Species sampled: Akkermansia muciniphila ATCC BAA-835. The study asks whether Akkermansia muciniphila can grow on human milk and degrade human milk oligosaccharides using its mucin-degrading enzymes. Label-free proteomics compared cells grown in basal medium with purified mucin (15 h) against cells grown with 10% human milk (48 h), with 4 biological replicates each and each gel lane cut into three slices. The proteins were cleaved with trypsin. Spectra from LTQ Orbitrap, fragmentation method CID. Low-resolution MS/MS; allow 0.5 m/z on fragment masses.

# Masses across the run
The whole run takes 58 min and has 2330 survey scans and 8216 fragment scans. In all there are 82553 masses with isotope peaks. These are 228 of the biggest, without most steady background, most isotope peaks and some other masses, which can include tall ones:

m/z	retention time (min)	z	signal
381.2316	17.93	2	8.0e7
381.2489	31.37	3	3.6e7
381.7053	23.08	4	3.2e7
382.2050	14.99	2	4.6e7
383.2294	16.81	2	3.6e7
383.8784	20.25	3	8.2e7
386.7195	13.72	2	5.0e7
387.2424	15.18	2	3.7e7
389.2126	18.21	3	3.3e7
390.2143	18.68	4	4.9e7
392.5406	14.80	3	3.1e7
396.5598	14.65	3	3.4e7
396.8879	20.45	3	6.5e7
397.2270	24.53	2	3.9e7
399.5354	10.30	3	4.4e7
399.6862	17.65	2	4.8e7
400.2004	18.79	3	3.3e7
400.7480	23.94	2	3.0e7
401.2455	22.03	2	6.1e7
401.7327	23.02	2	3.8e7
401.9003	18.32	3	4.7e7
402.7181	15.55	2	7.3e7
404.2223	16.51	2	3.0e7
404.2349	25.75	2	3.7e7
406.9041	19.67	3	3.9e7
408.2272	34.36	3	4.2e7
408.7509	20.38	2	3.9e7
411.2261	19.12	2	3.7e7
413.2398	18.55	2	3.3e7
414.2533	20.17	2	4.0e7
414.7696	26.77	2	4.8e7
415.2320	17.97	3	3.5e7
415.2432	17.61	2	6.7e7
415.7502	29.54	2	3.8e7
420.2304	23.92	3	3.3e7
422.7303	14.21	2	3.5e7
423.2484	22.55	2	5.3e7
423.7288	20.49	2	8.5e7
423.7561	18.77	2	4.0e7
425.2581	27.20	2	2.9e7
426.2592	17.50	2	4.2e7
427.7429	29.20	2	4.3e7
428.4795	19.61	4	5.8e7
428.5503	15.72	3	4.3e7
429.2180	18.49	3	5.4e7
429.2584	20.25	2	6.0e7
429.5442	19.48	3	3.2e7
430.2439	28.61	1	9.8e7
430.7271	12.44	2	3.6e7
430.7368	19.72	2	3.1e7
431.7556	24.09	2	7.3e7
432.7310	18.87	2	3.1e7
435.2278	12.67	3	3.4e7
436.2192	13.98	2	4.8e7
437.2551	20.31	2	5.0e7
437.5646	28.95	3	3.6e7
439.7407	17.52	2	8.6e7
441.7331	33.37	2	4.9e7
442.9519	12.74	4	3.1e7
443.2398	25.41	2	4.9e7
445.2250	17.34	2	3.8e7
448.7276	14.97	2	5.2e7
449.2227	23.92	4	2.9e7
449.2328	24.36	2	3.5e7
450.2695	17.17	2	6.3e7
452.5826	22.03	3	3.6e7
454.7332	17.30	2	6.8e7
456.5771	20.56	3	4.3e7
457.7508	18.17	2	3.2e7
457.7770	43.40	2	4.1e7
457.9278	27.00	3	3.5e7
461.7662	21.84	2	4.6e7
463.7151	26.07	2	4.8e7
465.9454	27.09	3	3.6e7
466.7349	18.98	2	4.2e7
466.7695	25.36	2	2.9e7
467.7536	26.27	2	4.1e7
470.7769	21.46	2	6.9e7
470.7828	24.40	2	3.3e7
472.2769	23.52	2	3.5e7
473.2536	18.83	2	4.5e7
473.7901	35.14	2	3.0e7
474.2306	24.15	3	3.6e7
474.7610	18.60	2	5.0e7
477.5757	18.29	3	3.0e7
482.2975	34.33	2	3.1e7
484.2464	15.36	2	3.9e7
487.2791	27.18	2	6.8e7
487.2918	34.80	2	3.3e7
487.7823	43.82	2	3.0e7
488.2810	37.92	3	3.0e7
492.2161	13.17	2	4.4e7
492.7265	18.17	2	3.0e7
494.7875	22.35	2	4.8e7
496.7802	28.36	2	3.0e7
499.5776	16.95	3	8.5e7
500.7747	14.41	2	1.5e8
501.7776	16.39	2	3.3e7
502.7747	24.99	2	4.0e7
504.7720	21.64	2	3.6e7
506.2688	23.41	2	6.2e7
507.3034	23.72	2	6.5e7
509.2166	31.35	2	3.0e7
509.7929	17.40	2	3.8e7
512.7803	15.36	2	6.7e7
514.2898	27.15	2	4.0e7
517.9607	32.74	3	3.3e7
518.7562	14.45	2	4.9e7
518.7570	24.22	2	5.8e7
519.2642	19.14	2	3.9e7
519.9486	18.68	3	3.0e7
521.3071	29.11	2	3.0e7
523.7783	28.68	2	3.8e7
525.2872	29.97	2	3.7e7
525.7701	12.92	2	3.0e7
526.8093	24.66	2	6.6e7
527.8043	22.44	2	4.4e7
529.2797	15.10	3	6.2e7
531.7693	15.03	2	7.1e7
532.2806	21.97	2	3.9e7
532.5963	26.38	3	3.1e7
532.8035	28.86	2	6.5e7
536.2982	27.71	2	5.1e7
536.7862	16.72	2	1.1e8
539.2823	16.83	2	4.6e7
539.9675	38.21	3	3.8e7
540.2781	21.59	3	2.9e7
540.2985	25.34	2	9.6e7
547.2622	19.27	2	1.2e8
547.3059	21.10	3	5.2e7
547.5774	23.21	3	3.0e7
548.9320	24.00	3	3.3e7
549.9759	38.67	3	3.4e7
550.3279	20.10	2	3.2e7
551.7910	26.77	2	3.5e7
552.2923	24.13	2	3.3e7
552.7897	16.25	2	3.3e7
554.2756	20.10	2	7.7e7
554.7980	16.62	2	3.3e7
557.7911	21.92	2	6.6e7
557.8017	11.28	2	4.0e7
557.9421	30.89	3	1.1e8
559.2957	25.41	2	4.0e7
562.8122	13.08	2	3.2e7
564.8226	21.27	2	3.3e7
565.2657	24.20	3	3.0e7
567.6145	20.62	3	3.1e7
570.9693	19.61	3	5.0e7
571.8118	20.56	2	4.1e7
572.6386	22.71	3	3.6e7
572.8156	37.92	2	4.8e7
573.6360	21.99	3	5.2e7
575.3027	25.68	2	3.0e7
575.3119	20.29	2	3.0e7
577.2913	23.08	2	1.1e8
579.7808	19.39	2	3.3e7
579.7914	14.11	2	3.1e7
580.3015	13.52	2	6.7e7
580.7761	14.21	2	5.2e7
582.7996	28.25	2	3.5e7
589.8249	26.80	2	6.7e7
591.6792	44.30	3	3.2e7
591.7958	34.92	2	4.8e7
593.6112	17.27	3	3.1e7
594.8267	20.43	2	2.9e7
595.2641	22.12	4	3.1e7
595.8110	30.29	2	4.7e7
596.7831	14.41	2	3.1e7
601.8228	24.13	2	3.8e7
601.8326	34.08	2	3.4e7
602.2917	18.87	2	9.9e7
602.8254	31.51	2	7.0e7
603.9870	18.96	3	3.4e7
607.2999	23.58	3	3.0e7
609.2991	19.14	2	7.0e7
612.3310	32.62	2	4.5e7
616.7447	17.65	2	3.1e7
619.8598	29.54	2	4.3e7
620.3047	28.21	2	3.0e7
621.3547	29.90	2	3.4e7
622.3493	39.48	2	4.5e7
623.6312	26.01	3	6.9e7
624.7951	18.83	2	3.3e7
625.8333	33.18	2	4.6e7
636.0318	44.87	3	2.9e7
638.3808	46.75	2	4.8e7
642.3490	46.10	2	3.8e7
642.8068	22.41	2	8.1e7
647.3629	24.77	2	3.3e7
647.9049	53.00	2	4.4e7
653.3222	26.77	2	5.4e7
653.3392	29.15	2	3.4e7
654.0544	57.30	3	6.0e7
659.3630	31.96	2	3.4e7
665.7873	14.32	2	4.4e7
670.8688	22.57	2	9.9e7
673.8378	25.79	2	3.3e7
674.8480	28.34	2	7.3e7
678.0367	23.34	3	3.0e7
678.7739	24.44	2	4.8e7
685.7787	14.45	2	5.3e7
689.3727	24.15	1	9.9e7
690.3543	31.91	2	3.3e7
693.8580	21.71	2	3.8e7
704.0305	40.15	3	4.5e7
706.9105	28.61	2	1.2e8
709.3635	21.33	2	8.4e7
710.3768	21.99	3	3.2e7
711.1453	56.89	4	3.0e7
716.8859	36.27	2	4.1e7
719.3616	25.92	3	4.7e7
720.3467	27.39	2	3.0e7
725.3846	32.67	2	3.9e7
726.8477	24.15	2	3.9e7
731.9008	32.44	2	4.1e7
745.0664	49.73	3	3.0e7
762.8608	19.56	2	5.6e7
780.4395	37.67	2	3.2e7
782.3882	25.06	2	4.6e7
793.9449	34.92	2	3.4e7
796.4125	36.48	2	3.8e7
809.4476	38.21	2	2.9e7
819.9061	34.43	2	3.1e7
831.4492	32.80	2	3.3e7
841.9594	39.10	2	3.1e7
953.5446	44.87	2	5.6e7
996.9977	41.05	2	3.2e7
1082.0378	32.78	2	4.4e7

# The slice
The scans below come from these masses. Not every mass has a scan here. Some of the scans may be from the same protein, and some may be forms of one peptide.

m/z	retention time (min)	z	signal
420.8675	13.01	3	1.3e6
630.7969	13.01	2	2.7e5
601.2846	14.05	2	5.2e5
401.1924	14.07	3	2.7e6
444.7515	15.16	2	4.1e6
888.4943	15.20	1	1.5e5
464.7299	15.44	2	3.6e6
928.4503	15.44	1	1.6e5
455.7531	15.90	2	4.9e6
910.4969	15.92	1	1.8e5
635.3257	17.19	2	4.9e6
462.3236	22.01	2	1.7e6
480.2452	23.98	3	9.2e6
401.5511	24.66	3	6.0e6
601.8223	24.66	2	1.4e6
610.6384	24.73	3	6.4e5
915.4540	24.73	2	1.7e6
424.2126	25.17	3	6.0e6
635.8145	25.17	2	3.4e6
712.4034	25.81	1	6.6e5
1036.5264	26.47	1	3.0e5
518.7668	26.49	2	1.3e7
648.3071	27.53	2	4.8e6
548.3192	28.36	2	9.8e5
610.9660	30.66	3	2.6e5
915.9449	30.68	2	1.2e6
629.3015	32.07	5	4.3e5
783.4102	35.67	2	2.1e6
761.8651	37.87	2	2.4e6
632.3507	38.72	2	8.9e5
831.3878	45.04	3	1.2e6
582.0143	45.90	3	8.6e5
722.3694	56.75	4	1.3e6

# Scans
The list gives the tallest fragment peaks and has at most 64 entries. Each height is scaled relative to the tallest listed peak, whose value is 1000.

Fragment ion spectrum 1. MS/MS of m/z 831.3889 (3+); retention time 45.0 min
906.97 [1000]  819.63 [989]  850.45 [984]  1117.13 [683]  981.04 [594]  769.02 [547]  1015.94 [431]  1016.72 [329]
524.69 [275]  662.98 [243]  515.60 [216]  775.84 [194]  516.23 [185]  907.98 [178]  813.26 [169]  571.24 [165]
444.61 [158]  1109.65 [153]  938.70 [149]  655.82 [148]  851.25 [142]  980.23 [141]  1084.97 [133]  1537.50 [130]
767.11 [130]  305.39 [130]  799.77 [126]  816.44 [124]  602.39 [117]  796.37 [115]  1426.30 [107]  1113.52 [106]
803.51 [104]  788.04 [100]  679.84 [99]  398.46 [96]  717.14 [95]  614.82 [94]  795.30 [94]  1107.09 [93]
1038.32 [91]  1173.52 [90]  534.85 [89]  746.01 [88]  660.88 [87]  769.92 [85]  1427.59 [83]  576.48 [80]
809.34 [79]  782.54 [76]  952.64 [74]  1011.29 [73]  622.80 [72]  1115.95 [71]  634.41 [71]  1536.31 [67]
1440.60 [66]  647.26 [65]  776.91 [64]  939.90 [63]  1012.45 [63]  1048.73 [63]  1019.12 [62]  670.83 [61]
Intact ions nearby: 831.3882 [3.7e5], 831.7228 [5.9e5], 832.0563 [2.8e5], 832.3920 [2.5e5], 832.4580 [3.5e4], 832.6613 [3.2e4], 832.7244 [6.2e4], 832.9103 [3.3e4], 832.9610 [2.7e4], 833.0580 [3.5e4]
Candidate: QMSDAFLYPEFDGFDREVTPK (firm)
From: 2,3-bisphosphoglycerate-independent phosphoglycerate mutase (gpmI, B2UMU5)
Assigned peaks:
1048.73,y9
524.69,y9^2
655.82,y11^2
769.02,y13^2
850.45,y14^2
906.97,y15^2
1015.94,y17^2
1117.13,y19^2
516.23,b5-NH3
1115.95,b19-H2O^2
1173.52,b20^2 or y20-H2O^2

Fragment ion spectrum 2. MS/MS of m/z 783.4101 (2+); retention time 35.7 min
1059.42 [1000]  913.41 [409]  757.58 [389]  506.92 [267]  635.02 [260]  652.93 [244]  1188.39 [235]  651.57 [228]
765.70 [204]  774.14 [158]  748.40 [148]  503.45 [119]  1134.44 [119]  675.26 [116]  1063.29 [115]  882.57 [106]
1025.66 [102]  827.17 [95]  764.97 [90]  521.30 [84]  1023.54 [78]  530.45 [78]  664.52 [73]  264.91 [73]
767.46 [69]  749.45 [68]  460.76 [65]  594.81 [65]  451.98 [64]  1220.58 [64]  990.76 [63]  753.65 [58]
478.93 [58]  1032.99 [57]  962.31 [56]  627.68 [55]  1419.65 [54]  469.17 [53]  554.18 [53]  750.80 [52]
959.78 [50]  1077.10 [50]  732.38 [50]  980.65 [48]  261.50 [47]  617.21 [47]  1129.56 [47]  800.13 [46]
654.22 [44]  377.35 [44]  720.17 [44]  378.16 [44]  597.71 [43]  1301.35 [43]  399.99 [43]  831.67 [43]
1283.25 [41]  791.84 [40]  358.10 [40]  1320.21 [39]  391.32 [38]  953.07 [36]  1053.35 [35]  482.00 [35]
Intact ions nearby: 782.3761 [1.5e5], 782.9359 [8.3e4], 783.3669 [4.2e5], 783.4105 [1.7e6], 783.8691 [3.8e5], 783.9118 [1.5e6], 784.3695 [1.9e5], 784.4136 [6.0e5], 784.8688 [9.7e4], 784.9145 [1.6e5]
Candidate: TYIEPITPEFVEK (firm)
From: Carbamoyl phosphate synthase large chain (carB, B2URJ1)
Assigned peaks:
748.40,y6
962.31,y8
1059.42,y9
1188.39,y10
594.81,y10^2
264.91,b2
506.92,b4
1419.65,b12
358.10,y3-NH3
521.30,y9-H2O^2
800.13,b7-H2O
774.14,precursor-H2O^2
749.45,y6 iso1

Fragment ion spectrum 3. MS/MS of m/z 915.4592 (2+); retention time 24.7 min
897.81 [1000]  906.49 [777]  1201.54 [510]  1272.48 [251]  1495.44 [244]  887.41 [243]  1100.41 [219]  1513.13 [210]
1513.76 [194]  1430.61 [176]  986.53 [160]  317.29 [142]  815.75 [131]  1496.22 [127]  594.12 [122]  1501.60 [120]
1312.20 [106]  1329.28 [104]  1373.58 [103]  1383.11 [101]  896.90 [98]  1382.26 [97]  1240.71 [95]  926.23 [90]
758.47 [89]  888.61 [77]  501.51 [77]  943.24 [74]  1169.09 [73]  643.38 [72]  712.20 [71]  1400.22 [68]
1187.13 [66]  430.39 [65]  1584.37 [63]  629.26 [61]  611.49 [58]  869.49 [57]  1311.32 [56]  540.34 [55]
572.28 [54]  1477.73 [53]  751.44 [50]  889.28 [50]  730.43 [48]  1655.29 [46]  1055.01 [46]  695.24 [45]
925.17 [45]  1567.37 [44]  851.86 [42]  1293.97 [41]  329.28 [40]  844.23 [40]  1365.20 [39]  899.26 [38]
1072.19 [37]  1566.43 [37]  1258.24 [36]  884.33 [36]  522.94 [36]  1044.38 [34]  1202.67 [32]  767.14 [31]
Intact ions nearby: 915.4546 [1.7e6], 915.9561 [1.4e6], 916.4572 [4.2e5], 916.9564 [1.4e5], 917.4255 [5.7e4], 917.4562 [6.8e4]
Candidate: QAEAGTATNVEDAAAIAAR (firm)
From: Carbamoyl phosphate synthase large chain (carB, B2URJ1)
Assigned peaks:
317.29,y3
430.39,y4
572.28,y6
643.38,y7
758.47,y8
887.41,y9
986.53,y10
1100.41,y11
1201.54,y12
1272.48,y13
1373.58,y14
1430.61,y15
1501.60,y16
751.44,y16^2
815.75,y17^2
329.28,b3
629.26,b7
730.43,b8
844.23,b9
943.24,b10
1329.28,b14
1513.76,b16
869.49,y9-H2O
540.34,b6-H2O
712.20,b8-H2O
926.23,b10-NH3
1495.44,b16-H2O
1044.38,a11
906.49,precursor-H2O^2
888.61,y9 iso1
1202.67,y12 iso1

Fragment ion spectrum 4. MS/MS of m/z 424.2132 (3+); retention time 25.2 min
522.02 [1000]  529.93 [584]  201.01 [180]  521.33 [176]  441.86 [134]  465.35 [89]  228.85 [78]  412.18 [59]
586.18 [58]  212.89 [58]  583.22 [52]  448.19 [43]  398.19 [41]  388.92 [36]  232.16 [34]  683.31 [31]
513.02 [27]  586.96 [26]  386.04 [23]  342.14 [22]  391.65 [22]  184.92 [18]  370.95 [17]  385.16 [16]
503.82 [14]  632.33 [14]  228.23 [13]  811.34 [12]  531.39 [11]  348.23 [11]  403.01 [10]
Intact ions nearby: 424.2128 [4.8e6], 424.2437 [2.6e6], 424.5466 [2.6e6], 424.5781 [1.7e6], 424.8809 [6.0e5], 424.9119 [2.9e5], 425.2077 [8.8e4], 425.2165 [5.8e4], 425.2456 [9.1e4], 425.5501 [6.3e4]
Candidate: DIC[Carbamidomethyl]IHAITDGR (firm)
From: 2,3-bisphosphoglycerate-independent phosphoglycerate mutase (gpmI, B2UMU5)
Assigned peaks:
232.16,y2
448.19,y4
632.33,y6
441.86,y8^2
522.02,y9^2
386.04,y10^3
228.85,b2
388.92,b3
412.18,b7^2
201.01,a2

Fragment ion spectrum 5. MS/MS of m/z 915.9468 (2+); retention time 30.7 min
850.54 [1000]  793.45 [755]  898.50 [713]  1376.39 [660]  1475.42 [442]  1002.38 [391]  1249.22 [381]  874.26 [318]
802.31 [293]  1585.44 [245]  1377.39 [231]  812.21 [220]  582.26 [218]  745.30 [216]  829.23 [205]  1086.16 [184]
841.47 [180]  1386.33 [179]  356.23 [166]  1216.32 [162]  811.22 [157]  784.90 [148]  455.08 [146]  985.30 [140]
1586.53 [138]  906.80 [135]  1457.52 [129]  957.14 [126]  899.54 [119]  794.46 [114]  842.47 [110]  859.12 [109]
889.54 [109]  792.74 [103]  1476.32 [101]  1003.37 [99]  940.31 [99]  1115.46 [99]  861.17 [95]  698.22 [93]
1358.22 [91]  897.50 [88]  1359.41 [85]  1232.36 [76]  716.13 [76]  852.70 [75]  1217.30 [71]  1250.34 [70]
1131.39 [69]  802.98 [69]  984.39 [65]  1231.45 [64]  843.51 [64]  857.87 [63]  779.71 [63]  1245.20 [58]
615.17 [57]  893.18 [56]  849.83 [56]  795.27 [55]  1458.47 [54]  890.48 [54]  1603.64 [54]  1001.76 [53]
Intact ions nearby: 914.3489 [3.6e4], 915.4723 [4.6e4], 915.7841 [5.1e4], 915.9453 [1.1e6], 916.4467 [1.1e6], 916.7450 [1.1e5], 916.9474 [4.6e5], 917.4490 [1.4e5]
Candidate: NLQVC[Carbamidomethyl]TIQEYHAQNL (firm)
From: Carbamoyl phosphate synthase large chain (carB, B2URJ1)
Assigned peaks:
582.26,y5
745.30,y6
874.26,y7
1002.38,y8
1115.46,y9
1216.32,y10
1376.39,y11
1475.42,y12
1603.64,y13
802.31,y13^2
859.12,y14^2
455.08,b4
615.17,b5
716.13,b6
829.23,b7
957.14,b8
1086.16,b9
1249.22,b10
1386.33,b11
1457.52,b12
1585.44,b13
850.54,b14^2
984.39,y8-H2O
985.30,y8-NH3
849.83,y14-H2O^2
698.22,b6-H2O
811.22,b7-H2O
812.21,b7-NH3
940.31,b8-NH3
1231.45,b10-H2O
1232.36,b10-NH3
793.45,b13^2 or y13-H2O^2
906.80,precursor-H2O^2
1003.37,y8 iso1
1217.30,y10 iso1
1250.34,b10 iso1
1377.39,y11 iso1
1476.32,y12 iso1
1586.53,b13 iso1

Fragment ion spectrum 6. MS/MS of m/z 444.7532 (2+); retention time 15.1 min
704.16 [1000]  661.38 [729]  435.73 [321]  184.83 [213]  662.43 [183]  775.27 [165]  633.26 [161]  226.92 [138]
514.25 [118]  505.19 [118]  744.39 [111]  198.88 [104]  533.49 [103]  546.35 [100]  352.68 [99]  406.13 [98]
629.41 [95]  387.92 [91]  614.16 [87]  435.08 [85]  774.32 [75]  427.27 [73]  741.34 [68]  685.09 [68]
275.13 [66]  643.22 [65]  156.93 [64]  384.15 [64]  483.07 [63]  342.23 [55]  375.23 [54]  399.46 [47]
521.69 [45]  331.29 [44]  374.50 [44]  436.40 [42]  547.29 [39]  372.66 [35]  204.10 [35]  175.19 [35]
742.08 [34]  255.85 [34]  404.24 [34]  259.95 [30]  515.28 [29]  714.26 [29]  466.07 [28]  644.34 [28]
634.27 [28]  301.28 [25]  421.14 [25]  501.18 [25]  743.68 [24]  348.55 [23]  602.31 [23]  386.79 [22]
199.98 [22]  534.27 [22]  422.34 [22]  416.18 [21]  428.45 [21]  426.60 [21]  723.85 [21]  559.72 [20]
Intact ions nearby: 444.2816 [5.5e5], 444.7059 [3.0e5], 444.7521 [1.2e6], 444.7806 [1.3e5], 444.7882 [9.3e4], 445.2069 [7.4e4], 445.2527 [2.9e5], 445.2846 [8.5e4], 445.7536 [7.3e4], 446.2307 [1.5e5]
Candidate: LAAQVMAGK (firm)
From: Carbamoyl phosphate synthase large chain (carB, B2URJ1)
Assigned peaks:
204.10,y2
275.13,y3
406.13,y4
505.19,y5
633.26,y6
704.16,y7
352.68,y7^2
775.27,y8
184.83,b2
384.15,b4
483.07,b5
614.16,b6
466.07,b5-NH3
156.93,a2
435.73,precursor-H2O^2
634.27,y6 iso1

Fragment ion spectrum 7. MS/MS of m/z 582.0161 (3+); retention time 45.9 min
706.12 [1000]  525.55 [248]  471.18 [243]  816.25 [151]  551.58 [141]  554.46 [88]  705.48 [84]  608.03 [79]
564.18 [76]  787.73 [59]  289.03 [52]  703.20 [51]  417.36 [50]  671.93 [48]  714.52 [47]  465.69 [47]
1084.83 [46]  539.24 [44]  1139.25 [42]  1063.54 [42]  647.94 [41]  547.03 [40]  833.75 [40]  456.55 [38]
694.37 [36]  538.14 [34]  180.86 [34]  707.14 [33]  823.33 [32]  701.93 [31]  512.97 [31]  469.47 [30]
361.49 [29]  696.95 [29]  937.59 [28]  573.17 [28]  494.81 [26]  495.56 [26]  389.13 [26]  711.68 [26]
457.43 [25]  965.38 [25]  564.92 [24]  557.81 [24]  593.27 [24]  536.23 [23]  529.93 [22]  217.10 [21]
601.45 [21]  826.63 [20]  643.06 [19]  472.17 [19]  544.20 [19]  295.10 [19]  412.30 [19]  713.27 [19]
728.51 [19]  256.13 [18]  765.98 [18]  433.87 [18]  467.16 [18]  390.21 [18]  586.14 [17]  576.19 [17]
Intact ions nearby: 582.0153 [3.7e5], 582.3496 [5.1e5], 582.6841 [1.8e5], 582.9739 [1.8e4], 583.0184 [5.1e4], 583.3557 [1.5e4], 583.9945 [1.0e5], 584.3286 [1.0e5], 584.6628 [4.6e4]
Candidate: IGYPVLLRPSFVLGGR (firm)
From: Carbamoyl phosphate synthase large chain (carB, B2URJ1)
Assigned peaks:
289.03,y3
494.81,y9^2
551.58,y10^2
608.03,y11^2
706.12,y13^2
471.18,y13^3
787.73,y14^2
525.55,y14^3
816.25,y15^2
671.93,b12^2

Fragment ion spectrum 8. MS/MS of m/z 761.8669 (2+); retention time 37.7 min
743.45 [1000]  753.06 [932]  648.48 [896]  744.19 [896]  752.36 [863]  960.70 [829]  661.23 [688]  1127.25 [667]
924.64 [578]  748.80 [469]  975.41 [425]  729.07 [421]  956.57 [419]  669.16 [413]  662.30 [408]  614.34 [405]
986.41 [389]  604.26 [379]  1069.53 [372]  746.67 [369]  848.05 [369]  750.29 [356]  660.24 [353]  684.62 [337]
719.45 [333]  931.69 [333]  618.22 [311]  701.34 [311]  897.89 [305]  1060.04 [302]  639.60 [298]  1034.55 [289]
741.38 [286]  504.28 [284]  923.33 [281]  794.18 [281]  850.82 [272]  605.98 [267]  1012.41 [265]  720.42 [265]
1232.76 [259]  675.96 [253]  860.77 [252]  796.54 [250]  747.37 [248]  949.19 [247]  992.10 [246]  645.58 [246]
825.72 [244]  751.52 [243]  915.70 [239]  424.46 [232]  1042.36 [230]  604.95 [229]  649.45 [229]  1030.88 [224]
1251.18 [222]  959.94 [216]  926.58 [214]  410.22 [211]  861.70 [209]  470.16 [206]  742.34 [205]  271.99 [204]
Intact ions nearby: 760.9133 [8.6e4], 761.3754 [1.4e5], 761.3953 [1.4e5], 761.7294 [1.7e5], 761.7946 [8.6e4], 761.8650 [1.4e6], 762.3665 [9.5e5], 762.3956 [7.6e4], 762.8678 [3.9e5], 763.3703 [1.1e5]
Candidate: unidentified

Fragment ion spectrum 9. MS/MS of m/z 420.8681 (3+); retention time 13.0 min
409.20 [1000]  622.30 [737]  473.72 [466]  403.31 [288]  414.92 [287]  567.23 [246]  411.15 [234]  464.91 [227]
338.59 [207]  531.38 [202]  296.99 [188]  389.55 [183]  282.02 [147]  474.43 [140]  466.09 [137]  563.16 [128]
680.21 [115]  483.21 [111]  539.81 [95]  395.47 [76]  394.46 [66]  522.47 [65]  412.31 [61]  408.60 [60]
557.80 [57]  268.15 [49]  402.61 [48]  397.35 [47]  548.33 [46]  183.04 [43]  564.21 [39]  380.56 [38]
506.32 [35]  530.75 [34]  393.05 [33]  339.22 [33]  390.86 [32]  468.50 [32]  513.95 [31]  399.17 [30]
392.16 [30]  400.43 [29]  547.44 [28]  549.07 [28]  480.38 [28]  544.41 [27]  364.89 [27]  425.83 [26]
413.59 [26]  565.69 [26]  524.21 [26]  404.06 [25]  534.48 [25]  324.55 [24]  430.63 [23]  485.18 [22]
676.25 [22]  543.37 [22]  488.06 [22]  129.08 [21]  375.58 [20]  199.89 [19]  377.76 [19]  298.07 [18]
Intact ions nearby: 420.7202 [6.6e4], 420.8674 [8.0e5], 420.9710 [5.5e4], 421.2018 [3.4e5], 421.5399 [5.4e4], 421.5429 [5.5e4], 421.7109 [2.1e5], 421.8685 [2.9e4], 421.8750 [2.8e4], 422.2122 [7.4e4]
Candidate: QADEHLTTSMK (firm)
From: Carbamoyl phosphate synthase large chain (carB, B2URJ1)
Assigned peaks:
567.23,y5
680.21,y6
409.20,y7^2
473.72,y8^2
531.38,y9^2
199.89,b2
296.99,b3-H2O
563.16,b5-H2O
282.02,b5-H2O^2
338.59,b6-H2O^2
483.21,b9-H2O^2
389.55,b7-NH3^2 or b7-H2O^2
414.92,precursor-H2O^3
564.21,b5-H2O iso1

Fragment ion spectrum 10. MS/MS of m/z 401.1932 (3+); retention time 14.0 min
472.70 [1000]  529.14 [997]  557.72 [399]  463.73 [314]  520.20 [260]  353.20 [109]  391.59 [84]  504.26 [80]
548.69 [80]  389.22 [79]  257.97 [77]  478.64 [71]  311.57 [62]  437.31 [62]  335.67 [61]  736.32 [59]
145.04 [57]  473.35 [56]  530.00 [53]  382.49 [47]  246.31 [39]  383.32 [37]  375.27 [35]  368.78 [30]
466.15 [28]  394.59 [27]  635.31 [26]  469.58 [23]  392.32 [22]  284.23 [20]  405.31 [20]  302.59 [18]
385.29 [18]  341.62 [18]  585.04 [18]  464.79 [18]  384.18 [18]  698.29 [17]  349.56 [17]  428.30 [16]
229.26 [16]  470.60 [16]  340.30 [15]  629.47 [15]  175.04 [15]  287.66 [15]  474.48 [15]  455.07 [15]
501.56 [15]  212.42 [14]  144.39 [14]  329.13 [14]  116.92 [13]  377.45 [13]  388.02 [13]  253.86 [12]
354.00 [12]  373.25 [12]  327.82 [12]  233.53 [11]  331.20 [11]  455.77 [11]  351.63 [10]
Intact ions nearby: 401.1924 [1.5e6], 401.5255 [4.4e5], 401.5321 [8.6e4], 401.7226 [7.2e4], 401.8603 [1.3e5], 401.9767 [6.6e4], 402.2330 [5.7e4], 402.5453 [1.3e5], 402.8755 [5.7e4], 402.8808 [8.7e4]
Candidate: SGIAHTMEEAR (firm)
From: Carbamoyl phosphate synthase large chain (carB, B2URJ1)
Assigned peaks:
246.31,y2
375.27,y3
504.26,y4
635.31,y5
736.32,y6
368.78,y6^2
437.31,y7^2
472.70,y8^2
529.14,y9^2
353.20,y9^3
557.72,y10^2
145.04,b2
257.97,b3
466.15,b5
284.23,b6^2
478.64,b9^2
463.73,y8-H2O^2
520.20,y9-H2O^2
548.69,y10-H2O^2

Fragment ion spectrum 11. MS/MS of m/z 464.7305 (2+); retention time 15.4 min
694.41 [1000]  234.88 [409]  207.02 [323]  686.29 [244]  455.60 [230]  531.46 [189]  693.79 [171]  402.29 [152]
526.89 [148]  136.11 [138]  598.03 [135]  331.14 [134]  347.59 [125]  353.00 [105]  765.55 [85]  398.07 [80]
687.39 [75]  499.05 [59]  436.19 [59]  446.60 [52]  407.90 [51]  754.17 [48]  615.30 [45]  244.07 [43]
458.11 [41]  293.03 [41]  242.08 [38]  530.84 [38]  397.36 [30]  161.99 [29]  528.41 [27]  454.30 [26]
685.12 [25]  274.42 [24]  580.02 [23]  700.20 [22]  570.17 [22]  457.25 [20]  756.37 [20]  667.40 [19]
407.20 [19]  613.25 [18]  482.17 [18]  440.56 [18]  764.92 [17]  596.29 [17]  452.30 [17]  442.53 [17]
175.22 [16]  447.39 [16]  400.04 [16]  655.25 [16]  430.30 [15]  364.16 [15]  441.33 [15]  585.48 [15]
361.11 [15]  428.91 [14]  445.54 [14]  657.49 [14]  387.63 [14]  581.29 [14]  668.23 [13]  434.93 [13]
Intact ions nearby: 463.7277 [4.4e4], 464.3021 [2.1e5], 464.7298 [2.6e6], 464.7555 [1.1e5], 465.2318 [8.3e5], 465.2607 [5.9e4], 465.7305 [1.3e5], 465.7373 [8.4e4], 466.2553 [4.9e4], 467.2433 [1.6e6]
Candidate: YAYEAGVR (firm)
From: 2,3-bisphosphoglycerate-independent phosphoglycerate mutase (gpmI, B2UMU5)
Assigned peaks:
331.14,y3
402.29,y4
531.46,y5
694.41,y6
347.59,y6^2
765.55,y7
234.88,b2
398.07,b3
526.89,b4
598.03,b5
754.17,b7
580.02,b5-H2O
207.02,a2
499.05,a4
570.17,a5
455.60,precursor-H2O^2

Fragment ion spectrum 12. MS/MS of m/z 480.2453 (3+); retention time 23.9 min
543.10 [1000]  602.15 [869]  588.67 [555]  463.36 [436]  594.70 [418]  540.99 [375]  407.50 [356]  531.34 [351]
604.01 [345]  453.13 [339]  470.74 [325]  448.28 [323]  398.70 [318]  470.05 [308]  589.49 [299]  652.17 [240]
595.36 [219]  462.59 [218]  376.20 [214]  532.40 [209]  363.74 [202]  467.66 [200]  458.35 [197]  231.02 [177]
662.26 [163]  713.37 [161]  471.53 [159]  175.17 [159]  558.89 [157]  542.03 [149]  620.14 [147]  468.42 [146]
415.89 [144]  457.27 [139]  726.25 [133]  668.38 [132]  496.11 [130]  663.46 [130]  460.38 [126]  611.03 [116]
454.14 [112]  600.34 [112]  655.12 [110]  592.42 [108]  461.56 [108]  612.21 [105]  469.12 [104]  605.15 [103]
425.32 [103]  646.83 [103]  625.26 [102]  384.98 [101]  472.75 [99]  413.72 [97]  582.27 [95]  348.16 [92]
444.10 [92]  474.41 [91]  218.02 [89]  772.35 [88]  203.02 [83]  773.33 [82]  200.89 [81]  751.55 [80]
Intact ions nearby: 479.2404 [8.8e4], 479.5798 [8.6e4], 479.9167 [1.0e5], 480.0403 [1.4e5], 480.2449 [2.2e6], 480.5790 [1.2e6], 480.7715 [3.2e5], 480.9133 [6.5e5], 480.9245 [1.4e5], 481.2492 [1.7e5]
Candidate: VHYVTLTEYDAK (firm)
From: 2,3-bisphosphoglycerate-independent phosphoglycerate mutase (gpmI, B2UMU5)
Assigned peaks:
218.02,y2
496.11,y4
625.26,y5
726.25,y6
363.74,y6^2
470.74,y8^2
602.15,y10^2
600.34,b5
713.37,b6
407.50,b7^2
646.83,b11^2
582.27,b5-H2O
463.36,b8-H2O^2
474.41,precursor-H2O^3

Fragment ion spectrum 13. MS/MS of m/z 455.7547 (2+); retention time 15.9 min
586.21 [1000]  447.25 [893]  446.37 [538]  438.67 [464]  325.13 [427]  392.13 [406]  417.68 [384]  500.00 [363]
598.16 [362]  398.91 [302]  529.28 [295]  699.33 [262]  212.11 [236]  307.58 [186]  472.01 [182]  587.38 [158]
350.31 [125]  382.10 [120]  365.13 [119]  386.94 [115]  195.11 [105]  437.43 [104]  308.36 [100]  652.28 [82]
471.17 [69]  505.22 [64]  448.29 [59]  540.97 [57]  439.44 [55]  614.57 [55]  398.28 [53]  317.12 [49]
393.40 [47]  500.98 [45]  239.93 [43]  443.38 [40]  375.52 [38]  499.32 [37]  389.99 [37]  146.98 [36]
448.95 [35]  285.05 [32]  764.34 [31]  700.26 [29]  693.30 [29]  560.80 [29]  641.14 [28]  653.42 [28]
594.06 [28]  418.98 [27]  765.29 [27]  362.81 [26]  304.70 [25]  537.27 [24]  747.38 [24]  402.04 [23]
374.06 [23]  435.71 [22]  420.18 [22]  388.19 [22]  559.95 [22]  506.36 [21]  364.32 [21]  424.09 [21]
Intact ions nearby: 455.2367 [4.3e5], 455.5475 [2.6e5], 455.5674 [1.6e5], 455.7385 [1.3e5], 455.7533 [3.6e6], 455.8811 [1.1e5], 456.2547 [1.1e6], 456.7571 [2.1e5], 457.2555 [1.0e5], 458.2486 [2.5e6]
Candidate: NPLGPDVAK (firm)
From: 2,3-bisphosphoglycerate-independent phosphoglycerate mutase (gpmI, B2UMU5)
Assigned peaks:
146.98,y1
317.12,y3
529.28,y5
586.21,y6
699.33,y7
350.31,y7^2
398.91,y8^2
212.11,b2
325.13,b3
382.10,b4
693.30,b7
764.34,b8
195.11,b2-NH3
365.13,b4-NH3
747.38,b8-NH3
446.37,precursor-H2O^2
587.38,y6 iso1
700.26,y7 iso1

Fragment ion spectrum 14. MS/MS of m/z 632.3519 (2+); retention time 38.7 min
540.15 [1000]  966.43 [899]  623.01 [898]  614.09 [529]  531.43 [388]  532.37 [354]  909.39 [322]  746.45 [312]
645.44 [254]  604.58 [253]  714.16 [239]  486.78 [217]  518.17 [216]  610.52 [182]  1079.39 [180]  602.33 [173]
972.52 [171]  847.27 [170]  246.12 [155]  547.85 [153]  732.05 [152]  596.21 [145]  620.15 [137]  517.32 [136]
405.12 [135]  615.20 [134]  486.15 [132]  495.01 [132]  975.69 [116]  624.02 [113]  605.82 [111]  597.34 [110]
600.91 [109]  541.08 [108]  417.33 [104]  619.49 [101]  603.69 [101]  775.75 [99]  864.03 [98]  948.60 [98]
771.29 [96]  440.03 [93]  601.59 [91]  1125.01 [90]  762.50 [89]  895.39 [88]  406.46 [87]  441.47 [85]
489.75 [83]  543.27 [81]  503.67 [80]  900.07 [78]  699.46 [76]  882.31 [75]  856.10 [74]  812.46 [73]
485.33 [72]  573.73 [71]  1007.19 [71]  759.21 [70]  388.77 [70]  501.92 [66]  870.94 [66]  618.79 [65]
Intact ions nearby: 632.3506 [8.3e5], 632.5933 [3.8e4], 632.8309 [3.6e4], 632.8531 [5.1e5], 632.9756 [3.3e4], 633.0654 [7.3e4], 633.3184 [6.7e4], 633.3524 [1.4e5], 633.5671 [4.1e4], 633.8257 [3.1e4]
Candidate: LAIGYTLDELR (firm)
From: Carbamoyl phosphate synthase large chain (carB, B2URJ1)
Assigned peaks:
417.33,y3
645.44,y5
746.45,y6
909.39,y7
966.43,y8
1079.39,y9
540.15,y9^2
518.17,b5
847.27,b8
531.43,y9-H2O^2
623.01,precursor-H2O^2

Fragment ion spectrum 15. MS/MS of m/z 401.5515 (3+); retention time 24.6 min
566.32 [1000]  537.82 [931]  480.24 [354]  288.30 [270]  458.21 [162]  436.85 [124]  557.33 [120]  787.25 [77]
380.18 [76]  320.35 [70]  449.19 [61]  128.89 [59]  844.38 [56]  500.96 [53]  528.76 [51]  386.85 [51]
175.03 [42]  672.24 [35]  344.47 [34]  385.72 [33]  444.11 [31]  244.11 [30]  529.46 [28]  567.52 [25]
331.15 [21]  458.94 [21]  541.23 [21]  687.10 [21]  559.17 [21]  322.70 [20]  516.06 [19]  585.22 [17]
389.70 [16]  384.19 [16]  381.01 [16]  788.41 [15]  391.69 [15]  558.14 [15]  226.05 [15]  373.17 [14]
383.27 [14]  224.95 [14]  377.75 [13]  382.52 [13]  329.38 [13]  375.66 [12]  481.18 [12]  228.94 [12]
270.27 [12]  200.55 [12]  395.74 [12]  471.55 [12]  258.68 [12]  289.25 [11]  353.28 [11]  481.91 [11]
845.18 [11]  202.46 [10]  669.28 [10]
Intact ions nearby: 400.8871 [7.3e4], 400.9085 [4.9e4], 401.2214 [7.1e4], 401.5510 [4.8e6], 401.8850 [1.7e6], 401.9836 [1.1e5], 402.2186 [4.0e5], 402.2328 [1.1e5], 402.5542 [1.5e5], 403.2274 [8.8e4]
Candidate: AGDSLDKLDLR (firm)
From: Carbamoyl phosphate synthase large chain (carB, B2URJ1)
Assigned peaks:
175.03,y1
288.30,y2
380.18,y6^2
436.85,y7^2
480.24,y8^2
537.82,y9^2
566.32,y10^2
128.89,b2
244.11,b3
331.15,b4
444.11,b5
559.17,b6
344.47,b7^2
458.21,b9^2
528.76,y9-H2O^2
557.33,y10-H2O^2
541.23,b6-H2O
449.19,b9-H2O^2

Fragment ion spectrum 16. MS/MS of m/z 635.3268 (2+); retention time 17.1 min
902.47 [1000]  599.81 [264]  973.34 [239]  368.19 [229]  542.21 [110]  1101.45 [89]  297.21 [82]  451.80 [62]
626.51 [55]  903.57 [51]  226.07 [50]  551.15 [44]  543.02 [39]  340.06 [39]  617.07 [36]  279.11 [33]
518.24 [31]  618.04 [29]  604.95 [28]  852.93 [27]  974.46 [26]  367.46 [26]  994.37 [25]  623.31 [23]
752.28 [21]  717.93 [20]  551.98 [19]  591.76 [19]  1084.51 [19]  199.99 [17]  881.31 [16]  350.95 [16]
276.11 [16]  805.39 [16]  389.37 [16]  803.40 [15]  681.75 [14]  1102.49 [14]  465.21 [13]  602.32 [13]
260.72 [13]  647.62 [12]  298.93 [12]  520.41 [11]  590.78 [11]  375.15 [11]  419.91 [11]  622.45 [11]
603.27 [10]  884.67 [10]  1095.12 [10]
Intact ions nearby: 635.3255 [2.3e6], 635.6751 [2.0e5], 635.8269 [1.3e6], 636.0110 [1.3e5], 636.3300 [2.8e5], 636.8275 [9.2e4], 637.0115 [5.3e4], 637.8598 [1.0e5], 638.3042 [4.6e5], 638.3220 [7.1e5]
Candidate: APQAPSAEEITR (firm)
From: Carbamoyl phosphate synthase large chain (carB, B2URJ1)
Assigned peaks:
518.24,y4
902.47,y8
451.80,y8^2
973.34,y9
1101.45,y10
551.15,y10^2
599.81,y11^2
297.21,b3
368.19,b4
623.31,b7
752.28,b8
994.37,b10
542.21,y10-H2O^2
279.11,b3-H2O
340.06,a4
626.51,precursor-H2O^2
903.57,y8 iso1
974.46,y9 iso1
1102.49,y10 iso1

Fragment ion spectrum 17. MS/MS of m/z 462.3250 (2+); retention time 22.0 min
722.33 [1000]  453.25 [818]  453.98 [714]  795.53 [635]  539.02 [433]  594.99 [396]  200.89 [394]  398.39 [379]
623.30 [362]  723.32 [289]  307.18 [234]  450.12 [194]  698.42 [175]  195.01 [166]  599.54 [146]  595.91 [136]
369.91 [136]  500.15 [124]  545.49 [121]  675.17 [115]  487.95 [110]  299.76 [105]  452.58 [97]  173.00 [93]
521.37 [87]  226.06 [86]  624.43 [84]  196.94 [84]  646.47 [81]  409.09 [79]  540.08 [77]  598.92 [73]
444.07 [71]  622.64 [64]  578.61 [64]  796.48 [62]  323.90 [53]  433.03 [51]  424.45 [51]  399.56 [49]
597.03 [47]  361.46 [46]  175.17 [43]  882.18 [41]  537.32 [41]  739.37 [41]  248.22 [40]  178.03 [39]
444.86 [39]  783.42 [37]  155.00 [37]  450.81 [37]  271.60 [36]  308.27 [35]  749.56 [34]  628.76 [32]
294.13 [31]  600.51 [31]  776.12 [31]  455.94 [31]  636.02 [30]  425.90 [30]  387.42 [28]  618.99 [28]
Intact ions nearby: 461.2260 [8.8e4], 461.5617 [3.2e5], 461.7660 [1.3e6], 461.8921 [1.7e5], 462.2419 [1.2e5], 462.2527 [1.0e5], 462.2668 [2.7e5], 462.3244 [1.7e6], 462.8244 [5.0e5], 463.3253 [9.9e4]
Candidate: KPVVLVIR (firm)
From: 2,3-bisphosphoglycerate-independent phosphoglycerate mutase (gpmI, B2UMU5)
Assigned peaks:
175.17,y1
387.42,y3
500.15,y4
599.54,y5
698.42,y6
795.53,y7
398.39,y7^2
226.06,b2
424.45,b4
537.32,b5
749.56,b7
307.18,b3-H2O
453.25,precursor-H2O^2
600.51,y5 iso1
796.48,y7 iso1

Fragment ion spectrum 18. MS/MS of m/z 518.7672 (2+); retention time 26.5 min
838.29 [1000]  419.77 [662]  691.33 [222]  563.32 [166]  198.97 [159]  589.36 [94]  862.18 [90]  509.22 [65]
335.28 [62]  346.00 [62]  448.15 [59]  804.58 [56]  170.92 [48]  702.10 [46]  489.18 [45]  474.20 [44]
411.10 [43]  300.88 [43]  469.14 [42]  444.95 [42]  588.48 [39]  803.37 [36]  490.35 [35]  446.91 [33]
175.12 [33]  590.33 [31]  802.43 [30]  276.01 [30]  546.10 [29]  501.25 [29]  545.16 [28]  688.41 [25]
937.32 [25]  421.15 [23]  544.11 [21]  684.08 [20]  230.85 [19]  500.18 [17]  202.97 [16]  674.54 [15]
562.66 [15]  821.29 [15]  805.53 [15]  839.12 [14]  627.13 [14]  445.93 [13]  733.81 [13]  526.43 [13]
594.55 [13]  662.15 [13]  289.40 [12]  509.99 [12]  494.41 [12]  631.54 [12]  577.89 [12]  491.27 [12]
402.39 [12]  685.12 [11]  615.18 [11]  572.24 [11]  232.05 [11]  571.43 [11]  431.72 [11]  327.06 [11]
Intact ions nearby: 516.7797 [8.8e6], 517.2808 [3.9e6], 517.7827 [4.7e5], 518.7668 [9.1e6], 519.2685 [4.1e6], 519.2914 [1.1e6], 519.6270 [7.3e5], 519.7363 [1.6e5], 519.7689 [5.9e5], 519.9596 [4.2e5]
Candidate: VVFQDLC[Carbamidomethyl]R (firm)
From: 2,3-bisphosphoglycerate-independent phosphoglycerate mutase (gpmI, B2UMU5)
Assigned peaks:
175.12,y1
448.15,y3
563.32,y4
691.33,y5
838.29,y6
419.77,y6^2
937.32,y7
469.14,y7^2
198.97,b2
474.20,b4
589.36,b5
862.18,b7
545.16,y4-H2O
546.10,y4-NH3
590.33,b5 iso1
839.12,y6 iso1

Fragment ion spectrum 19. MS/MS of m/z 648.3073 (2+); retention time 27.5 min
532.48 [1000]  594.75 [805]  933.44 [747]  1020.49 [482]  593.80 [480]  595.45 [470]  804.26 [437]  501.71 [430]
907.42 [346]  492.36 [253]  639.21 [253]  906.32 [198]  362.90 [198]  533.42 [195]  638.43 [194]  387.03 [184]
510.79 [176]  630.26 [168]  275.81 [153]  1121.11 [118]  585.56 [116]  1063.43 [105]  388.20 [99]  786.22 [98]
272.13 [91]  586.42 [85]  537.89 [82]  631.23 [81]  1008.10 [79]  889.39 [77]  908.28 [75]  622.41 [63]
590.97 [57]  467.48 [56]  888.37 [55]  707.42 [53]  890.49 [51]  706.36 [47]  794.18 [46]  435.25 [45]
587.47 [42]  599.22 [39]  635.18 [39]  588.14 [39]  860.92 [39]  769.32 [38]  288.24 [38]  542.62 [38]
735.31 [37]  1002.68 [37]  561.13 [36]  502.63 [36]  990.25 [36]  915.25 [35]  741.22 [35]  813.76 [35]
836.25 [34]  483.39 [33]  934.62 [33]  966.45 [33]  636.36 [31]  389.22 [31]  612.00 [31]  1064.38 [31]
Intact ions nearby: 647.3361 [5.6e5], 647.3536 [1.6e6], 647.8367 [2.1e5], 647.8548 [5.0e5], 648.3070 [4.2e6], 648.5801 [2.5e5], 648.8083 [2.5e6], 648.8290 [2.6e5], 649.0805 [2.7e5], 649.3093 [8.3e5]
Candidate: DC[Carbamidomethyl]SPTSGVGFIR (firm)
From: 2,3-bisphosphoglycerate-independent phosphoglycerate mutase (gpmI, B2UMU5)
Assigned peaks:
288.24,y2
435.25,y3
492.36,y4
735.31,y7
836.25,y8
933.44,y9
1020.49,y10
510.79,y10^2
275.81,b2
362.90,b3
561.13,b5
804.26,b8
786.22,b8-H2O
990.25,b10-H2O
630.26,b6-H2O or y6-H2O
639.21,precursor-H2O^2
934.62,y9 iso1

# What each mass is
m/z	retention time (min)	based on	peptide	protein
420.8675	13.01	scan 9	QADEHLTTSMK	carB
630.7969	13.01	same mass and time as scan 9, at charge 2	QADEHLTTSMK	carB
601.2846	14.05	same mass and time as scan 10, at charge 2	SGIAHTMEEAR	carB
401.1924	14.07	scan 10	SGIAHTMEEAR	carB
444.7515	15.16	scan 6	LAAQVMAGK	carB
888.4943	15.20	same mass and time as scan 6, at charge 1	LAAQVMAGK	carB
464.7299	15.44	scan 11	YAYEAGVR	gpmI
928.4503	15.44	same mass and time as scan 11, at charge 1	YAYEAGVR	gpmI
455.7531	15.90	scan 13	NPLGPDVAK	gpmI
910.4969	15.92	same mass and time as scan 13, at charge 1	NPLGPDVAK	gpmI
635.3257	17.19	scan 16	APQAPSAEEITR	carB
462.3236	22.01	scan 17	KPVVLVIR	gpmI
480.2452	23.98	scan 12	VHYVTLTEYDAK	gpmI
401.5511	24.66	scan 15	AGDSLDKLDLR	carB
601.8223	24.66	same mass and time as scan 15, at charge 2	AGDSLDKLDLR	carB
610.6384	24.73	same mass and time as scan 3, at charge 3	QAEAGTATNVEDAAAIAAR	carB
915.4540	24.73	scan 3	QAEAGTATNVEDAAAIAAR	carB
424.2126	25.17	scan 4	DIC[Carbamidomethyl]IHAITDGR	gpmI
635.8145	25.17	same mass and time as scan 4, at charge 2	DIC[Carbamidomethyl]IHAITDGR	gpmI
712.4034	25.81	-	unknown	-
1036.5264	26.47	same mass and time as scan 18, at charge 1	VVFQDLC[Carbamidomethyl]R	gpmI
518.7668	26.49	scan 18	VVFQDLC[Carbamidomethyl]R	gpmI
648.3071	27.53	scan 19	DC[Carbamidomethyl]SPTSGVGFIR	gpmI
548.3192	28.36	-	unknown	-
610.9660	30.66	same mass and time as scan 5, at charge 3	NLQVC[Carbamidomethyl]TIQEYHAQNL	carB
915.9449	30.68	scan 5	NLQVC[Carbamidomethyl]TIQEYHAQNL	carB
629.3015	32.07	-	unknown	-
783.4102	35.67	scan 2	TYIEPITPEFVEK	carB
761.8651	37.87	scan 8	unknown	-
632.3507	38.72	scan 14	LAIGYTLDELR	carB
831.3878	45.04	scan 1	QMSDAFLYPEFDGFDREVTPK	gpmI
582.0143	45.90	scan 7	IGYPVLLRPSFVLGGR	carB
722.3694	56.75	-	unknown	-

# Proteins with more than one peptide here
- Scans 1, 4, 11, 12, 13, 17, 18 and 19: 8 peptides of 2,3-bisphosphoglycerate-independent phosphoglycerate mutase (gpmI, B2UMU5). These scans cover residues 5-12, 18-26, 81-88, 140-170 and 269-301 of its 514 residues.
- Scans 2, 3, 5, 6, 7, 9, 10, 14, 15 and 16: 10 peptides of Carbamoyl phosphate synthase large chain (carB, B2URJ1). These scans cover residues 64-76, 146-156, 327-337, 369-379, 415-426, 472-482, 680-714, 855-863 and 1053-1067 of its 1067 residues.